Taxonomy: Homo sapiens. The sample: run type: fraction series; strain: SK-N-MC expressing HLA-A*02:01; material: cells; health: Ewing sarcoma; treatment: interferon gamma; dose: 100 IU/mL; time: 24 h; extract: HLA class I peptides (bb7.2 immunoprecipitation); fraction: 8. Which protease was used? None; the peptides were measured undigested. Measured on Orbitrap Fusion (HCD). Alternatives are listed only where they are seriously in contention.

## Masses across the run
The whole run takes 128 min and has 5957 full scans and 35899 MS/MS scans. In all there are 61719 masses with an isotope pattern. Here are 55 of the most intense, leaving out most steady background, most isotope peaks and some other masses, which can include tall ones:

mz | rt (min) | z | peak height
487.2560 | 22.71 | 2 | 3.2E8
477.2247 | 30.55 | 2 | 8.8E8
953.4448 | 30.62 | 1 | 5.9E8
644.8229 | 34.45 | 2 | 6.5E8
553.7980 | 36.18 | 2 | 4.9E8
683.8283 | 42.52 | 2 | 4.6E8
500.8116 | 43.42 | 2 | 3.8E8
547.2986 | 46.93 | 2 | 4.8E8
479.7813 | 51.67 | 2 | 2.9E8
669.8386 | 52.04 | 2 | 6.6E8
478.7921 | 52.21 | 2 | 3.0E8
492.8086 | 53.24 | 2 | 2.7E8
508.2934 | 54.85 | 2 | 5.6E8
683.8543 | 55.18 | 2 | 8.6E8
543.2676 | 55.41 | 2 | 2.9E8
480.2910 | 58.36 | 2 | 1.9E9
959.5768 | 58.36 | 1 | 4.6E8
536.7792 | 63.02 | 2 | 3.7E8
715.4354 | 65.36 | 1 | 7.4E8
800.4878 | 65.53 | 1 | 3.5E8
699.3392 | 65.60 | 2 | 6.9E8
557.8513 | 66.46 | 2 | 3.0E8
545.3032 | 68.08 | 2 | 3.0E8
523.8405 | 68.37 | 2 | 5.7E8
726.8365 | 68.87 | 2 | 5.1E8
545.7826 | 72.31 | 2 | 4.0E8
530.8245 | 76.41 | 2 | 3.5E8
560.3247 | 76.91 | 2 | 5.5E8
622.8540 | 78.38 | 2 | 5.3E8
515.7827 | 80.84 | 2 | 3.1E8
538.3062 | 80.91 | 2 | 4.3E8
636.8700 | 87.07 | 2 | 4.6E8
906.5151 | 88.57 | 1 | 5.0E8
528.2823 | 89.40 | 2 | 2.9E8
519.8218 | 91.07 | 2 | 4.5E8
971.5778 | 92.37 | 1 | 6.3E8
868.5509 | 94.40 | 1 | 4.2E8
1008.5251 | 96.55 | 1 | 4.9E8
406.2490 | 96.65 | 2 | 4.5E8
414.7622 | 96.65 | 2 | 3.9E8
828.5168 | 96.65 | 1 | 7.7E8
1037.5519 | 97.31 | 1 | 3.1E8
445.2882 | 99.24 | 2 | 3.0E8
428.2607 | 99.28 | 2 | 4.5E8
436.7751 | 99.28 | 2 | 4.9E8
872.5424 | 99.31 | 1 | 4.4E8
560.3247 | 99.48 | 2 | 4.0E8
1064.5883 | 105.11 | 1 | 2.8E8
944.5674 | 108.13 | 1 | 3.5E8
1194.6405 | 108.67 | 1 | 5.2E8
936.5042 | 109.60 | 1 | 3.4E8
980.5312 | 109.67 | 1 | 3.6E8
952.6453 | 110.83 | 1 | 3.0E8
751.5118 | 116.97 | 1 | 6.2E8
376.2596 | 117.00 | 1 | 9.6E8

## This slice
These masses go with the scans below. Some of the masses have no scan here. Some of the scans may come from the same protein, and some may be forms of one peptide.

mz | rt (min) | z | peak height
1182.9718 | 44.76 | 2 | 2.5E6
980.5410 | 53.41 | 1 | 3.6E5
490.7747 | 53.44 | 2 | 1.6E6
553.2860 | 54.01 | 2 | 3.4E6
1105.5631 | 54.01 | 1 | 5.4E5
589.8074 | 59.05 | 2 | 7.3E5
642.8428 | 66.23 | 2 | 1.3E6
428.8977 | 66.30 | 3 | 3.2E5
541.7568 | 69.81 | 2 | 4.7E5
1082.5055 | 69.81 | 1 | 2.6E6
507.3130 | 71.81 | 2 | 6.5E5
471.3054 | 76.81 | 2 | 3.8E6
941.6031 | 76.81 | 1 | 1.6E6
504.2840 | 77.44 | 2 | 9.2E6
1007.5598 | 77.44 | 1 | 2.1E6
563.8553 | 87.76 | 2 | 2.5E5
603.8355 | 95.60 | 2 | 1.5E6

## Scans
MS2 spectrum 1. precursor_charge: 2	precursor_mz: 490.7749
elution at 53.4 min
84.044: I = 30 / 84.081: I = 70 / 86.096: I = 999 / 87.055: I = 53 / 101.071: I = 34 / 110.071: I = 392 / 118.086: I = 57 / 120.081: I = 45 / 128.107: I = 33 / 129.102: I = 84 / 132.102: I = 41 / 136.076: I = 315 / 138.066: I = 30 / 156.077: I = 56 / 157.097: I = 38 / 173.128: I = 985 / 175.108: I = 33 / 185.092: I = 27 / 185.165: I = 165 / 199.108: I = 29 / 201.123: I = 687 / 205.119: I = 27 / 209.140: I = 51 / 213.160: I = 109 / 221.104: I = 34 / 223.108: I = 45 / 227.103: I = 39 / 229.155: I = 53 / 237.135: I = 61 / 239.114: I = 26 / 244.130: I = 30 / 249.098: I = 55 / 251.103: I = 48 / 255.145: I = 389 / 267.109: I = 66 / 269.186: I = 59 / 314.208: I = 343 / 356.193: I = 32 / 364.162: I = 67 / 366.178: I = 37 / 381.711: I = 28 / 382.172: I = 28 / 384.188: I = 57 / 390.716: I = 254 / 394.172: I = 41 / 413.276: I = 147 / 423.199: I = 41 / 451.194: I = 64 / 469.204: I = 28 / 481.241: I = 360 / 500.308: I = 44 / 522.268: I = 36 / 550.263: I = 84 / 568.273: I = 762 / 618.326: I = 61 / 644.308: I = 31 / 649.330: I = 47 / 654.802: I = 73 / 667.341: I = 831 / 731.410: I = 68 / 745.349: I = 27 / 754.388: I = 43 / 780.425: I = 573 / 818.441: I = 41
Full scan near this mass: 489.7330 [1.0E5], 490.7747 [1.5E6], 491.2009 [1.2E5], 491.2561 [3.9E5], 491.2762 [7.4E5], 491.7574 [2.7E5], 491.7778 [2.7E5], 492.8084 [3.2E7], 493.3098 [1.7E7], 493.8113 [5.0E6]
Assignment: SLIVSPEHV
Reliability: 0.99
Fragment assignments:
y1 118.09
y2 255.15
y3 384.19
y4 481.24
y5 568.27
y6 667.34
y7 780.43
y7(2+) 390.72
b2 201.12
b3 314.21
b4 413.28
b5 500.31
y2-18 237.14
y3-18 366.18
y5-18 550.26
y6-18 649.33
y7-18(2+) 381.71
a2 173.13
internal SP-28 157.10
internal SP 185.09
internal IV-28 185.17
internal PE-28 199.11
internal IV 213.16
internal PE 227.10
internal EH-28 239.11
internal EH-18 249.10
internal EH 267.11
internal PEH 364.16
internal SPEH 451.19
immonium E-18 84.04
immonium L/I 86.10
immonium H 110.07

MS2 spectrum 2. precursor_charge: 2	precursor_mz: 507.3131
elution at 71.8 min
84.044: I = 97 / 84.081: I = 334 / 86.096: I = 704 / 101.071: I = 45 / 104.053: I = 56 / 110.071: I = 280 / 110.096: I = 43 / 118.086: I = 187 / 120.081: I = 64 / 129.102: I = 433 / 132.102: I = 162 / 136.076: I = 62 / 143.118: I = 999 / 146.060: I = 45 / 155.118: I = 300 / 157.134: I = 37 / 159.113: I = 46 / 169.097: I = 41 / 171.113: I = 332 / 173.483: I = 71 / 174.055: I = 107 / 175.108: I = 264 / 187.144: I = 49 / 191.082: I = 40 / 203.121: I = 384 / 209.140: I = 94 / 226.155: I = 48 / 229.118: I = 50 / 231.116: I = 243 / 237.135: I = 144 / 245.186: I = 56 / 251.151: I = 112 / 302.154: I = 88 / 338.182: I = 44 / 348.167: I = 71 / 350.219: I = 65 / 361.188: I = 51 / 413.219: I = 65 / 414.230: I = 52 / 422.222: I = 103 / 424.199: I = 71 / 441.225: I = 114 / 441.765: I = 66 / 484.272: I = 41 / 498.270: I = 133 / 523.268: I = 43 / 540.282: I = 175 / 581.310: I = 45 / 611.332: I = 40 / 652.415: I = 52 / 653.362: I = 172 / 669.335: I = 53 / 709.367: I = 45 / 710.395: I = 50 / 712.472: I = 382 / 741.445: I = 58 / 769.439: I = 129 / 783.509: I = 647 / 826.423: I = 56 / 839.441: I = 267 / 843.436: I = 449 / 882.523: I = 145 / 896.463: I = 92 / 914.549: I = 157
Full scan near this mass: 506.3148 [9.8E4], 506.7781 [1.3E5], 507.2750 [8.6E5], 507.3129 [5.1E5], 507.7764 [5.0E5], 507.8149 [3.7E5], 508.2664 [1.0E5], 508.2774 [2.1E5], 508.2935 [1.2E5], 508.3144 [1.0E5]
Assignment: VMAPRTLLL
Reliability: 0.99
Fragment assignments:
y1 132.10
y2 245.19
y6 712.47
y7 783.51
y8 914.55
b2 231.12
b3 302.15
b7 769.44
b8 882.52
b8(2+) 441.77
a2 203.12
a7 741.45
immonium L/I 86.10
immonium M 104.05

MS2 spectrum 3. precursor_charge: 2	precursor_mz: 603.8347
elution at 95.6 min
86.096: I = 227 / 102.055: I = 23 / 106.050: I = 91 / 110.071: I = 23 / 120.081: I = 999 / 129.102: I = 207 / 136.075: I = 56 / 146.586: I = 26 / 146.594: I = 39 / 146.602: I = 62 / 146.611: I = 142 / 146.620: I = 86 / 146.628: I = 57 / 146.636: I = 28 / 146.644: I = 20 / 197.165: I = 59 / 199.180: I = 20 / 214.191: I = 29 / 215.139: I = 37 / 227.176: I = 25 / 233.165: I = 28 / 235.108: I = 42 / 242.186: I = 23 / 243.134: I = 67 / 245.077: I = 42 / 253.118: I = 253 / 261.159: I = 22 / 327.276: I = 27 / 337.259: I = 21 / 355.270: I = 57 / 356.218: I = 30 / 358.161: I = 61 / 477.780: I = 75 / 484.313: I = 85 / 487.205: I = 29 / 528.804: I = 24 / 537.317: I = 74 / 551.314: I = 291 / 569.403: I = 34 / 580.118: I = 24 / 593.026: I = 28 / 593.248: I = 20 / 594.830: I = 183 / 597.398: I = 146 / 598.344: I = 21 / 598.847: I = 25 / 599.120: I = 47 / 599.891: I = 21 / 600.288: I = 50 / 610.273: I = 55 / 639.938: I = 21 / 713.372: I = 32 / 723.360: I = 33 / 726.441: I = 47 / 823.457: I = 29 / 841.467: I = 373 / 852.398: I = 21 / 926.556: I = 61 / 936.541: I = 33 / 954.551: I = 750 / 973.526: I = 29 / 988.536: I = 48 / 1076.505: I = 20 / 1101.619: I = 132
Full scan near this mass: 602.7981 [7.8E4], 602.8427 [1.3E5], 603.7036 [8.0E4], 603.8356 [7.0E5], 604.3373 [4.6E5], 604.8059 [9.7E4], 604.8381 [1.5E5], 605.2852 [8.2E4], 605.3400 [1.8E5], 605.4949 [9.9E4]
Assignment: KILEIEDLFS
Reliability: 0.99
Fragment assignments:
y1 106.05
y2 253.12
y5 610.27
y6 723.36
y7 852.40
b2 242.19
b3 355.27
b4 484.31
b5 597.40
b6 726.44
b7 841.47
b8 954.55
b8(2+) 477.78
b9 1101.62
b9(2+) 551.31
y2-18 235.11
b3-18 337.26
b7-18 823.46
b8-18 936.54
a2 214.19
a3 327.28
a5 569.40
a8 926.56
precursor-18(2+) 594.83
internal IL-28 199.18
internal LE-28 215.14
internal IL 227.18
internal LF-28 233.17
internal LE 243.13
internal ED 245.08
internal LF 261.16
internal ILE 356.22
internal IED 358.16
internal EIED 487.21
immonium L/I 86.10
immonium E 102.06
immonium F 120.08

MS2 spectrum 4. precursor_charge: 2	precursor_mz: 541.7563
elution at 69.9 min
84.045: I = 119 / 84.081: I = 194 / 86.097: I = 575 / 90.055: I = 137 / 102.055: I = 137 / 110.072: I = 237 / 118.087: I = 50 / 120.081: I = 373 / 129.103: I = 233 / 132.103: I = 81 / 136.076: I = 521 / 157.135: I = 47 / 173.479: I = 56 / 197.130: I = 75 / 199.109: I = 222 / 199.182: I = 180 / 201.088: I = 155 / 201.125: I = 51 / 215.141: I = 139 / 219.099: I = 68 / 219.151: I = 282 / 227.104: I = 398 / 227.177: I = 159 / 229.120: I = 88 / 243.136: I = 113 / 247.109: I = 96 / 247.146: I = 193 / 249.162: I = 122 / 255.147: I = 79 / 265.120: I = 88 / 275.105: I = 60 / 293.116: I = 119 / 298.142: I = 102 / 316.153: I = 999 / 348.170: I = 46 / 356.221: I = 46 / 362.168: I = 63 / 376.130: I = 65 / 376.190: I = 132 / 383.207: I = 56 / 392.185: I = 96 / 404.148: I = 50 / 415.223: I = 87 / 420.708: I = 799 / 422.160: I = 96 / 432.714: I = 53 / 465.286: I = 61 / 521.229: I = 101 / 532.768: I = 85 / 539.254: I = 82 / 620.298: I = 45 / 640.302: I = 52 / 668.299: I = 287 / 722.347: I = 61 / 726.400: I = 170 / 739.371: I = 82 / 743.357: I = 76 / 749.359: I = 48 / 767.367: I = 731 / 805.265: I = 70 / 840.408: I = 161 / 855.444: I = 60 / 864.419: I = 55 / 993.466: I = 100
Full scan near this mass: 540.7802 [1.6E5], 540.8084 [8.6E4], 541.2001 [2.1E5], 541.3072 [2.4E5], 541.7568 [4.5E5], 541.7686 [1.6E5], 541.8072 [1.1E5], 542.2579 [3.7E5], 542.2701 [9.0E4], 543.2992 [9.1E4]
Assignment: FVEYEVPEA
Reliability: 0.99
Fragment assignments:
y1 90.06
y2 219.10
y3 316.15
y4 415.22
b2 247.15
b3 376.19
b4 539.25
b5 668.30
b6 767.37
b7 864.42
b8 993.47
y2-18 201.09
y3-18 298.14
b6-18 749.36
a2 219.15
a5 640.30
a6 739.37
internal VP 197.13
internal PE-28 199.11
internal VE-28 201.13
internal PE 227.10
internal VE 229.12
internal EY-28 265.12
internal EY-18 275.11
internal EY 293.12
internal VEY 392.19
internal EYE-18 404.15
internal EYE 422.16
internal VEYE 521.23
immonium E-18 84.05
immonium E 102.06
immonium F 120.08
immonium Y 136.08

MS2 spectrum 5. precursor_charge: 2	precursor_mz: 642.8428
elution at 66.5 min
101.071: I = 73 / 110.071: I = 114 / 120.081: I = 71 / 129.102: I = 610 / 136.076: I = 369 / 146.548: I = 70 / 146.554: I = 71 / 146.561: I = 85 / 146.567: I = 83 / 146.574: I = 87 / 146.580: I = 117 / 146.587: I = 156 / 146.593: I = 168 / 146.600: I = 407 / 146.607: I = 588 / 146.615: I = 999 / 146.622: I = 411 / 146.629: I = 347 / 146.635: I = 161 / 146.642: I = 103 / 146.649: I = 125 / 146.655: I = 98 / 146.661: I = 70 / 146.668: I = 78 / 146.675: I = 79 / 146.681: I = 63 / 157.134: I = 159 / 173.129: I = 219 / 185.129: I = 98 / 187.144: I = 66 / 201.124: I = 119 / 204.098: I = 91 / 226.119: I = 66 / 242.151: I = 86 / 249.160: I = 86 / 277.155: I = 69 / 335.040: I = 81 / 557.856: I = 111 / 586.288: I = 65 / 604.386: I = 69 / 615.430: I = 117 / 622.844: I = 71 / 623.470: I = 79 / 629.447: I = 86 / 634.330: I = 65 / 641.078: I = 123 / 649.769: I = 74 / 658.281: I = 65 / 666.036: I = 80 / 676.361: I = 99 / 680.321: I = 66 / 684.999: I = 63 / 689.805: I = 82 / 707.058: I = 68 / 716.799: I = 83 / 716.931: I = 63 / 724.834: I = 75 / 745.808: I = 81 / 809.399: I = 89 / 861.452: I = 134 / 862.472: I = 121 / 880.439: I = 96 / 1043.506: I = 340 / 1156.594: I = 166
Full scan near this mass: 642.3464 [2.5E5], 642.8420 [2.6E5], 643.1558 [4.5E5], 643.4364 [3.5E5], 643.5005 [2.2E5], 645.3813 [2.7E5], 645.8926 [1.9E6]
Assignment: KLYANMFERL
Reliability: 0.90
Fragment assignments:
y6 809.40
y7 880.44
y8 1043.51
y9 1156.59
precursor-17(2+) 634.33
immonium F 120.08
immonium Y 136.08

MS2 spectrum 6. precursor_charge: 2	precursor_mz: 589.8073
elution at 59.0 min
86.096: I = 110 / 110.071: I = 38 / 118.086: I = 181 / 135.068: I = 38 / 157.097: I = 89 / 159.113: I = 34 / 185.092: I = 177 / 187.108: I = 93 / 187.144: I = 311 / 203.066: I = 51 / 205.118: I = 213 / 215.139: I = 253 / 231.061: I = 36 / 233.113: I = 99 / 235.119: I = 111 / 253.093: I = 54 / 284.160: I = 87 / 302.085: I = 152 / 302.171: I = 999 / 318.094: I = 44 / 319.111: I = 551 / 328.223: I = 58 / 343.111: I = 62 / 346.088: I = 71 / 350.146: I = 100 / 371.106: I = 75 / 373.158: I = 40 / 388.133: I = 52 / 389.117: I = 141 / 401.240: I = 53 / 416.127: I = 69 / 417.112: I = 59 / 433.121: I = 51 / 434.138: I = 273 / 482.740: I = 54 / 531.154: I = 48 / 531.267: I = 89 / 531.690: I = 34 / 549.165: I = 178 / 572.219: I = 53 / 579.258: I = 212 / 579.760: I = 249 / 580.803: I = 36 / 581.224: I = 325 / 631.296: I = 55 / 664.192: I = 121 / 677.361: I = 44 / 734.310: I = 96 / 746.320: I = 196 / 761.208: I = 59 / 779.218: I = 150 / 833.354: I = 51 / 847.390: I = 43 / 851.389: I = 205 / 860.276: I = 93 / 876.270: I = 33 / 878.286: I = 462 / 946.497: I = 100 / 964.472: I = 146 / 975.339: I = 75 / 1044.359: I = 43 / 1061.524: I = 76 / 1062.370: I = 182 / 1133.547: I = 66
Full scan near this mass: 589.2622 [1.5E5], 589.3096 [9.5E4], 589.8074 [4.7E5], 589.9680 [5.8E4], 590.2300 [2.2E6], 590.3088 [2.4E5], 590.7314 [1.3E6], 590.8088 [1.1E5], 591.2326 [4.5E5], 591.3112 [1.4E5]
Assignment: TLLPHDPTADV
Reliability: 0.99
Fragment assignments:
y1 118.09
y2 233.11
y8 851.39
y9 964.47
y9(2+) 482.74
b2 215.14
b3 328.22
b6 677.36
b9 946.50
b10 1061.52
b10(2+) 531.27
a2 187.14
precursor-18(2+) 580.80
internal PHD 350.15
immonium L/I 86.10
immonium H 110.07

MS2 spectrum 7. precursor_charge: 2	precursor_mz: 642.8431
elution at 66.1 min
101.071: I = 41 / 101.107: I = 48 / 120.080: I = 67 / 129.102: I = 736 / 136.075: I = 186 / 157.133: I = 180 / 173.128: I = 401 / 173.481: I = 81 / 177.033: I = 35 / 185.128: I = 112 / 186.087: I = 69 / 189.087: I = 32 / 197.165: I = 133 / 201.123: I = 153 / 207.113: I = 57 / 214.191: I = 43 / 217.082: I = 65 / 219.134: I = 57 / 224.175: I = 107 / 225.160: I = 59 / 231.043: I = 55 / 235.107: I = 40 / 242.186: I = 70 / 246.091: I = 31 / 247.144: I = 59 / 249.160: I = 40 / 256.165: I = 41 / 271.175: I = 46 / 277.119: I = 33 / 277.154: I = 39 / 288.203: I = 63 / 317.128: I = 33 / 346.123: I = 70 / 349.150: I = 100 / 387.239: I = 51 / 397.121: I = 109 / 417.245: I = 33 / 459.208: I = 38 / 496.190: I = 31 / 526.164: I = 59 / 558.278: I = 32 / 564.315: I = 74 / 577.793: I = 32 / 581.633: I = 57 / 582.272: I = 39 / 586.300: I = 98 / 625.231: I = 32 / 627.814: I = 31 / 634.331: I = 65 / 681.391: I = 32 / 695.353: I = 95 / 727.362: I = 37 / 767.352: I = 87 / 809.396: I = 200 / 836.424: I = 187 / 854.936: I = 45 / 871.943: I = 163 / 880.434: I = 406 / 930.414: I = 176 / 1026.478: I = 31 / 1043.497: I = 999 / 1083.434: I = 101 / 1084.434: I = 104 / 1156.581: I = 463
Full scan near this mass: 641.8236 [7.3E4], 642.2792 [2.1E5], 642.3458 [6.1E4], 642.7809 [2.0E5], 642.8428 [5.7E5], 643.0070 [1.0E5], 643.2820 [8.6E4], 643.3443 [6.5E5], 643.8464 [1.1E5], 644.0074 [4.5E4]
The same precursor as scan 5 and at about the same time. Shared peaks include scan 5's y6, y7, y8 and y9.
Assignment: KLYANMFERL
Reliability: 0.99
Fragment assignments:
y2 288.20
y3 417.25
y4 564.32
y5 695.35
y6 809.40
y7 880.43
y8 1043.50
y9 1156.58
b2 242.19
y2-17 271.18
y8-17 1026.48
b2-18 224.18
b2-17 225.16
b3-18 387.24
a1 101.11
a2 214.19
precursor-17(2+) 634.33
internal AN 186.09
internal YA-28 207.11
internal YA 235.11
internal NM 246.09
internal LY-28 249.16
internal FE 277.12
internal LY 277.15
internal ANM 317.13
internal YAN 349.15
immonium F 120.08
immonium Y 136.08

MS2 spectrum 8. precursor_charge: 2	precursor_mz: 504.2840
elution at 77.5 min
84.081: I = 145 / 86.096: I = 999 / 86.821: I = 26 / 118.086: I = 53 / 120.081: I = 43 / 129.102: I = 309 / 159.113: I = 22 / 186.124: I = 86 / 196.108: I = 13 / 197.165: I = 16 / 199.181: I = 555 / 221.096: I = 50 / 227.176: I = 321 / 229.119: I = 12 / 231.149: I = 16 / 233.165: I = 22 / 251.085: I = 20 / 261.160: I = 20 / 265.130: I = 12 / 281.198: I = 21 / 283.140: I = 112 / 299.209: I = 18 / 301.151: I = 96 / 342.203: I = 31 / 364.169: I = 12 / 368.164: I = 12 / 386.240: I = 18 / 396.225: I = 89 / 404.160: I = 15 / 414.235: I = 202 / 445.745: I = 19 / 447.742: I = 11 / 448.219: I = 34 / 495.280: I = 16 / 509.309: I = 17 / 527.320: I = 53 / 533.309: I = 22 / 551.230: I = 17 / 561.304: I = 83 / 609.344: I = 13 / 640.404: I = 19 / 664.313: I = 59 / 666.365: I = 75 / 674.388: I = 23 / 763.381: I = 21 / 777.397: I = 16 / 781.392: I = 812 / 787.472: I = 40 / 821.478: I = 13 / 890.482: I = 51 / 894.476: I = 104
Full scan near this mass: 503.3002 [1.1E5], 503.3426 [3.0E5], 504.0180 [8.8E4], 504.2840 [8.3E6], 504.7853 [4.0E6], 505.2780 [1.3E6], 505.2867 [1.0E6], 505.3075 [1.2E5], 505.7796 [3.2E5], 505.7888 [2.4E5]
Assignment: IIDGKIFCV
Reliability: 0.99
Fragment assignments:
y1 118.09
y2 221.10
y3 368.16
y5 609.34
y6 666.37
y7 781.39
y8 894.48
y8(2+) 447.74
b2 227.18
b3 342.20
b5 527.32
b6 640.40
b7 787.47
b8 890.48
b8(2+) 445.75
y7-18 763.38
b5-18 509.31
a2 199.18
precursor-18(2+) 495.28
internal GK 186.12
internal ID 229.12
internal IF-28 233.17
internal FC 251.09
internal IF 261.16
internal GKI 299.21
internal DGK 301.15
internal IFC 364.17
internal IDGK 414.24
immonium K-17 84.08
immonium L/I 86.10
immonium F 120.08

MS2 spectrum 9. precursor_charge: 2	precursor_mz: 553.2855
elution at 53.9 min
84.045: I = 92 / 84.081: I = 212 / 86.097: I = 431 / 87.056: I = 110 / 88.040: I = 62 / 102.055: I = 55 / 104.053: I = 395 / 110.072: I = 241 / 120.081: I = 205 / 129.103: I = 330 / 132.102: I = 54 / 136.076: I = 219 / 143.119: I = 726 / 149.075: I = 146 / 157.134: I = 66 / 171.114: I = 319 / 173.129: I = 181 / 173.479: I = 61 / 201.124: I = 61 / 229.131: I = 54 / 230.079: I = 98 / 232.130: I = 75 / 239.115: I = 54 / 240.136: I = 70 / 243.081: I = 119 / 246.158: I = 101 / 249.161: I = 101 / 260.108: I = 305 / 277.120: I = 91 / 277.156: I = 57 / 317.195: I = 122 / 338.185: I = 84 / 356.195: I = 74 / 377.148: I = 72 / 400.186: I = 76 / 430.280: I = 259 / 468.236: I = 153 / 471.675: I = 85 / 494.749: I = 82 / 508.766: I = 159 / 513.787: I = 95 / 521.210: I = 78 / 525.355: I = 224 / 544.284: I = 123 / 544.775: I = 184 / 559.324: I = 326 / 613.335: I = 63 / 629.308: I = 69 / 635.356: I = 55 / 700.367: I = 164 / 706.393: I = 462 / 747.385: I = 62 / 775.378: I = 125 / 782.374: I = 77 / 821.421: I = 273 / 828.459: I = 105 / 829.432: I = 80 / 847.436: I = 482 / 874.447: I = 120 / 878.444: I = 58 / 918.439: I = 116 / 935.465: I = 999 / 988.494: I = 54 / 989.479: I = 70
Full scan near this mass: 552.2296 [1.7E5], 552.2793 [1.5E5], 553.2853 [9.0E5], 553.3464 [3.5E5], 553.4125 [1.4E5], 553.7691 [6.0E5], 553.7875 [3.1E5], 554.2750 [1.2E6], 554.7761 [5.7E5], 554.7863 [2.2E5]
Assignment: AVNDFELARA
Reliability: 0.99
Fragment assignments:
y2 246.16
y3 317.20
y4 430.28
y5 559.32
y6 706.39
y7 821.42
y8 935.47
y8(2+) 468.24
b2 171.11
b4 400.19
b9(2+) 508.77
y2-17 229.13
y8-17 918.44
a2 143.12
precursor-18(2+) 544.28
precursor-17(2+) 544.78
internal ND 230.08
internal FE 277.12
internal NDF 377.15
immonium E-18 84.05
immonium L/I 86.10
immonium N 87.06
immonium D 88.04
immonium E 102.06
immonium F 120.08
Probably co-isolated: VQDRFEVNV (2+), giving y2 232.13, b6 775.38, b7 874.45, y7 878.44, b8 988.49

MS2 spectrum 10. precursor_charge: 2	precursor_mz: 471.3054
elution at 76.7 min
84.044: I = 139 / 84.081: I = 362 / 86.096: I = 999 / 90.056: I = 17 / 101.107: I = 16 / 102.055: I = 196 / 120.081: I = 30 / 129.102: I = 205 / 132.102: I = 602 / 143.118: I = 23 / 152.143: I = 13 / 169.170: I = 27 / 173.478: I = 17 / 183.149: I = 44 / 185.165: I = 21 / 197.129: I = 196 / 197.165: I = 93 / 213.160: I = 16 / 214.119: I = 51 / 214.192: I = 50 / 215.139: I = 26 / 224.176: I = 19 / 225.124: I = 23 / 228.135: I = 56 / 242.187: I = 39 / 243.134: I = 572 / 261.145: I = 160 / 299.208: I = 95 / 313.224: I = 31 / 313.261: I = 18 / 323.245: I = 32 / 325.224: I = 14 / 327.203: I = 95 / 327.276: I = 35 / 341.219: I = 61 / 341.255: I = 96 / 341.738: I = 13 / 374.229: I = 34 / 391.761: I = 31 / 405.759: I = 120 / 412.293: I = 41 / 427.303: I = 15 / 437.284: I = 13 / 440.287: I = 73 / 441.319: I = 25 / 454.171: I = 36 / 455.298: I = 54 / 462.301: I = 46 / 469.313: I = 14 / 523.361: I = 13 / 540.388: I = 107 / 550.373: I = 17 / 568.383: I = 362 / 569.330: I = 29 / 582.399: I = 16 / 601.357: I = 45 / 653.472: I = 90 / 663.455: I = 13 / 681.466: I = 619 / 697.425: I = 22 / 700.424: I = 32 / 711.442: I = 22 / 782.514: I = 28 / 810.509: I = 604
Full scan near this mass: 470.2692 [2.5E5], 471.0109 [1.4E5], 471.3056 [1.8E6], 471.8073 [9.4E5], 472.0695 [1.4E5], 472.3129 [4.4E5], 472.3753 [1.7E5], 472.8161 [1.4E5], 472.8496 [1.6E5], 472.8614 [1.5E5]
Assignment: KIVGGLIEL
Reliability: 0.95
Fragment assignments:
y1 132.10
y2 261.15
y3 374.23
y6 601.36
y7 700.42
b2 242.19
b3 341.26
b5 455.30
b6 568.38
b7 681.47
b8 810.51
b8(2+) 405.76
y2-18 243.13
b2-18 224.18
b3-18 323.25
b5-18 437.28
b6-18 550.37
b7-18 663.46
a1 101.11
a2 214.19
a3 313.26
a5 427.30
a6 540.39
a7 653.47
a8 782.51
precursor-18(2+) 462.30
internal IV-28 185.17
internal IV 213.16
internal VGG 214.12
internal GGL 228.14
internal IVGG 327.20
internal GGLI 341.22
immonium E-18 84.04
immonium K-17 84.08
immonium L/I 86.10
immonium E 102.06

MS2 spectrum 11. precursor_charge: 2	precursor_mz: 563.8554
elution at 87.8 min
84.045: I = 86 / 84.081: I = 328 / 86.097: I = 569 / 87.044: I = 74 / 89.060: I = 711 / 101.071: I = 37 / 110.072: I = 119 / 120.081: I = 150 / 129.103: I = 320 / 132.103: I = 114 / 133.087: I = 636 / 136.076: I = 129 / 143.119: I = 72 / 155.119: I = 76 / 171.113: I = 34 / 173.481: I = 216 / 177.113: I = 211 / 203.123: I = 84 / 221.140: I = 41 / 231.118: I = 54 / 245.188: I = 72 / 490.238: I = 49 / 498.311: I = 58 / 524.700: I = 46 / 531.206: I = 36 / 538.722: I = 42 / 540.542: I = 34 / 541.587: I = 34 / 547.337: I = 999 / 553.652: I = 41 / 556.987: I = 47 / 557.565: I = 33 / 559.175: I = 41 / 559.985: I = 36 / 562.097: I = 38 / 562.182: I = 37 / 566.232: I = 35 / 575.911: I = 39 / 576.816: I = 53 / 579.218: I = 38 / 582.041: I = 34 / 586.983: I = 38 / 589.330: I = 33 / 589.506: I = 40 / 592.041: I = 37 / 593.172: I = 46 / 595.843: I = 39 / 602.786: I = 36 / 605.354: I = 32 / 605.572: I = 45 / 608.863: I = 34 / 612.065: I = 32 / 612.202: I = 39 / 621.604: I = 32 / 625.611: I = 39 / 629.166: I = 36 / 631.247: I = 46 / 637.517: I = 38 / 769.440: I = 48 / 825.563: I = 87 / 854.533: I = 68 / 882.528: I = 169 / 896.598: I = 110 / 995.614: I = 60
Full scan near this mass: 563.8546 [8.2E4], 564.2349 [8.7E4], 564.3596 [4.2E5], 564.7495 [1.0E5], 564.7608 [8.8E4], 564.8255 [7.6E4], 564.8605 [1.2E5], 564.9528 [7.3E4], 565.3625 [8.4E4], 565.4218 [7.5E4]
Against scan 2, the neutral mass is about 113.08 Da heavier. The peaks in common include scan 2's b2, b7, b8, y1 and y2. Moved by the same mass, divided by the ion's charge: that scan's b8(2+) to 498.31 (b9(2+) here), y6 to 825.56 (y7 here), y7 to 896.60 (y8 here).
Assignment: VMAPRTLLLL
Reliability: 0.95
Fragment assignments:
y1 132.10
y2 245.19
y7 825.56
y8 896.60
b2 231.12
b7 769.44
b8 882.53
b9 995.61
b9(2+) 498.31
a2 203.12
a8 854.53
immonium L/I 86.10

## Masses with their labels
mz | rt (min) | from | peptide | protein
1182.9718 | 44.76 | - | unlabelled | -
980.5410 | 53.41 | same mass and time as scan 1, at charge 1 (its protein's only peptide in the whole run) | SLIVSPEHV | C1orf74 (rests on one peptide)
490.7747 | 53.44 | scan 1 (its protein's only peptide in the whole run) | SLIVSPEHV | C1orf74 (rests on one peptide)
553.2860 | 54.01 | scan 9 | AVNDFELARA | FKBP4
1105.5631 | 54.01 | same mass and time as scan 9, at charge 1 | AVNDFELARA | FKBP4
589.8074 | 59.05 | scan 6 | TLLPHDPTADV | BRIX1
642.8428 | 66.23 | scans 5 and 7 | KLYANMFERL | FKBP4
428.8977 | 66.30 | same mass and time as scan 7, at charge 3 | KLYANMFERL | FKBP4
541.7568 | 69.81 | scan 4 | FVEYEVPEA | PUF60
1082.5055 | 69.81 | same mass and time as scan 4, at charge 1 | FVEYEVPEA | PUF60
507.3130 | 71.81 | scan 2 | VMAPRTLLL | HLA-A
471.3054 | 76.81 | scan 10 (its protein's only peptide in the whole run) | KIVGGLIEL | IFT20 (rests on one peptide)
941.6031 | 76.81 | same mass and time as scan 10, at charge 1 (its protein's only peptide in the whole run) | KIVGGLIEL | IFT20 (rests on one peptide)
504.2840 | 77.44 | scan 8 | IIDGKIFCV | PPP4C
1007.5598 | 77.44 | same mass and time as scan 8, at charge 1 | IIDGKIFCV | PPP4C
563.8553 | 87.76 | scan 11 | VMAPRTLLLL | HLA-A
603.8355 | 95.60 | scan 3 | KILEIEDLFS | PALS1

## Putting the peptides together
- Scans 2 and 11: 2 peptides of HLA class I histocompatibility antigen, A alpha chain (HLA-A, P04439). These scans cover residues 3-12 of its 365 residues.
- Scans 5, 7 and 9: 2 peptides of Peptidyl-prolyl cis-trans isomerase FKBP4 (FKBP4, Q02790). These scans cover residues 365-374 and 409-418 of its 459 residues.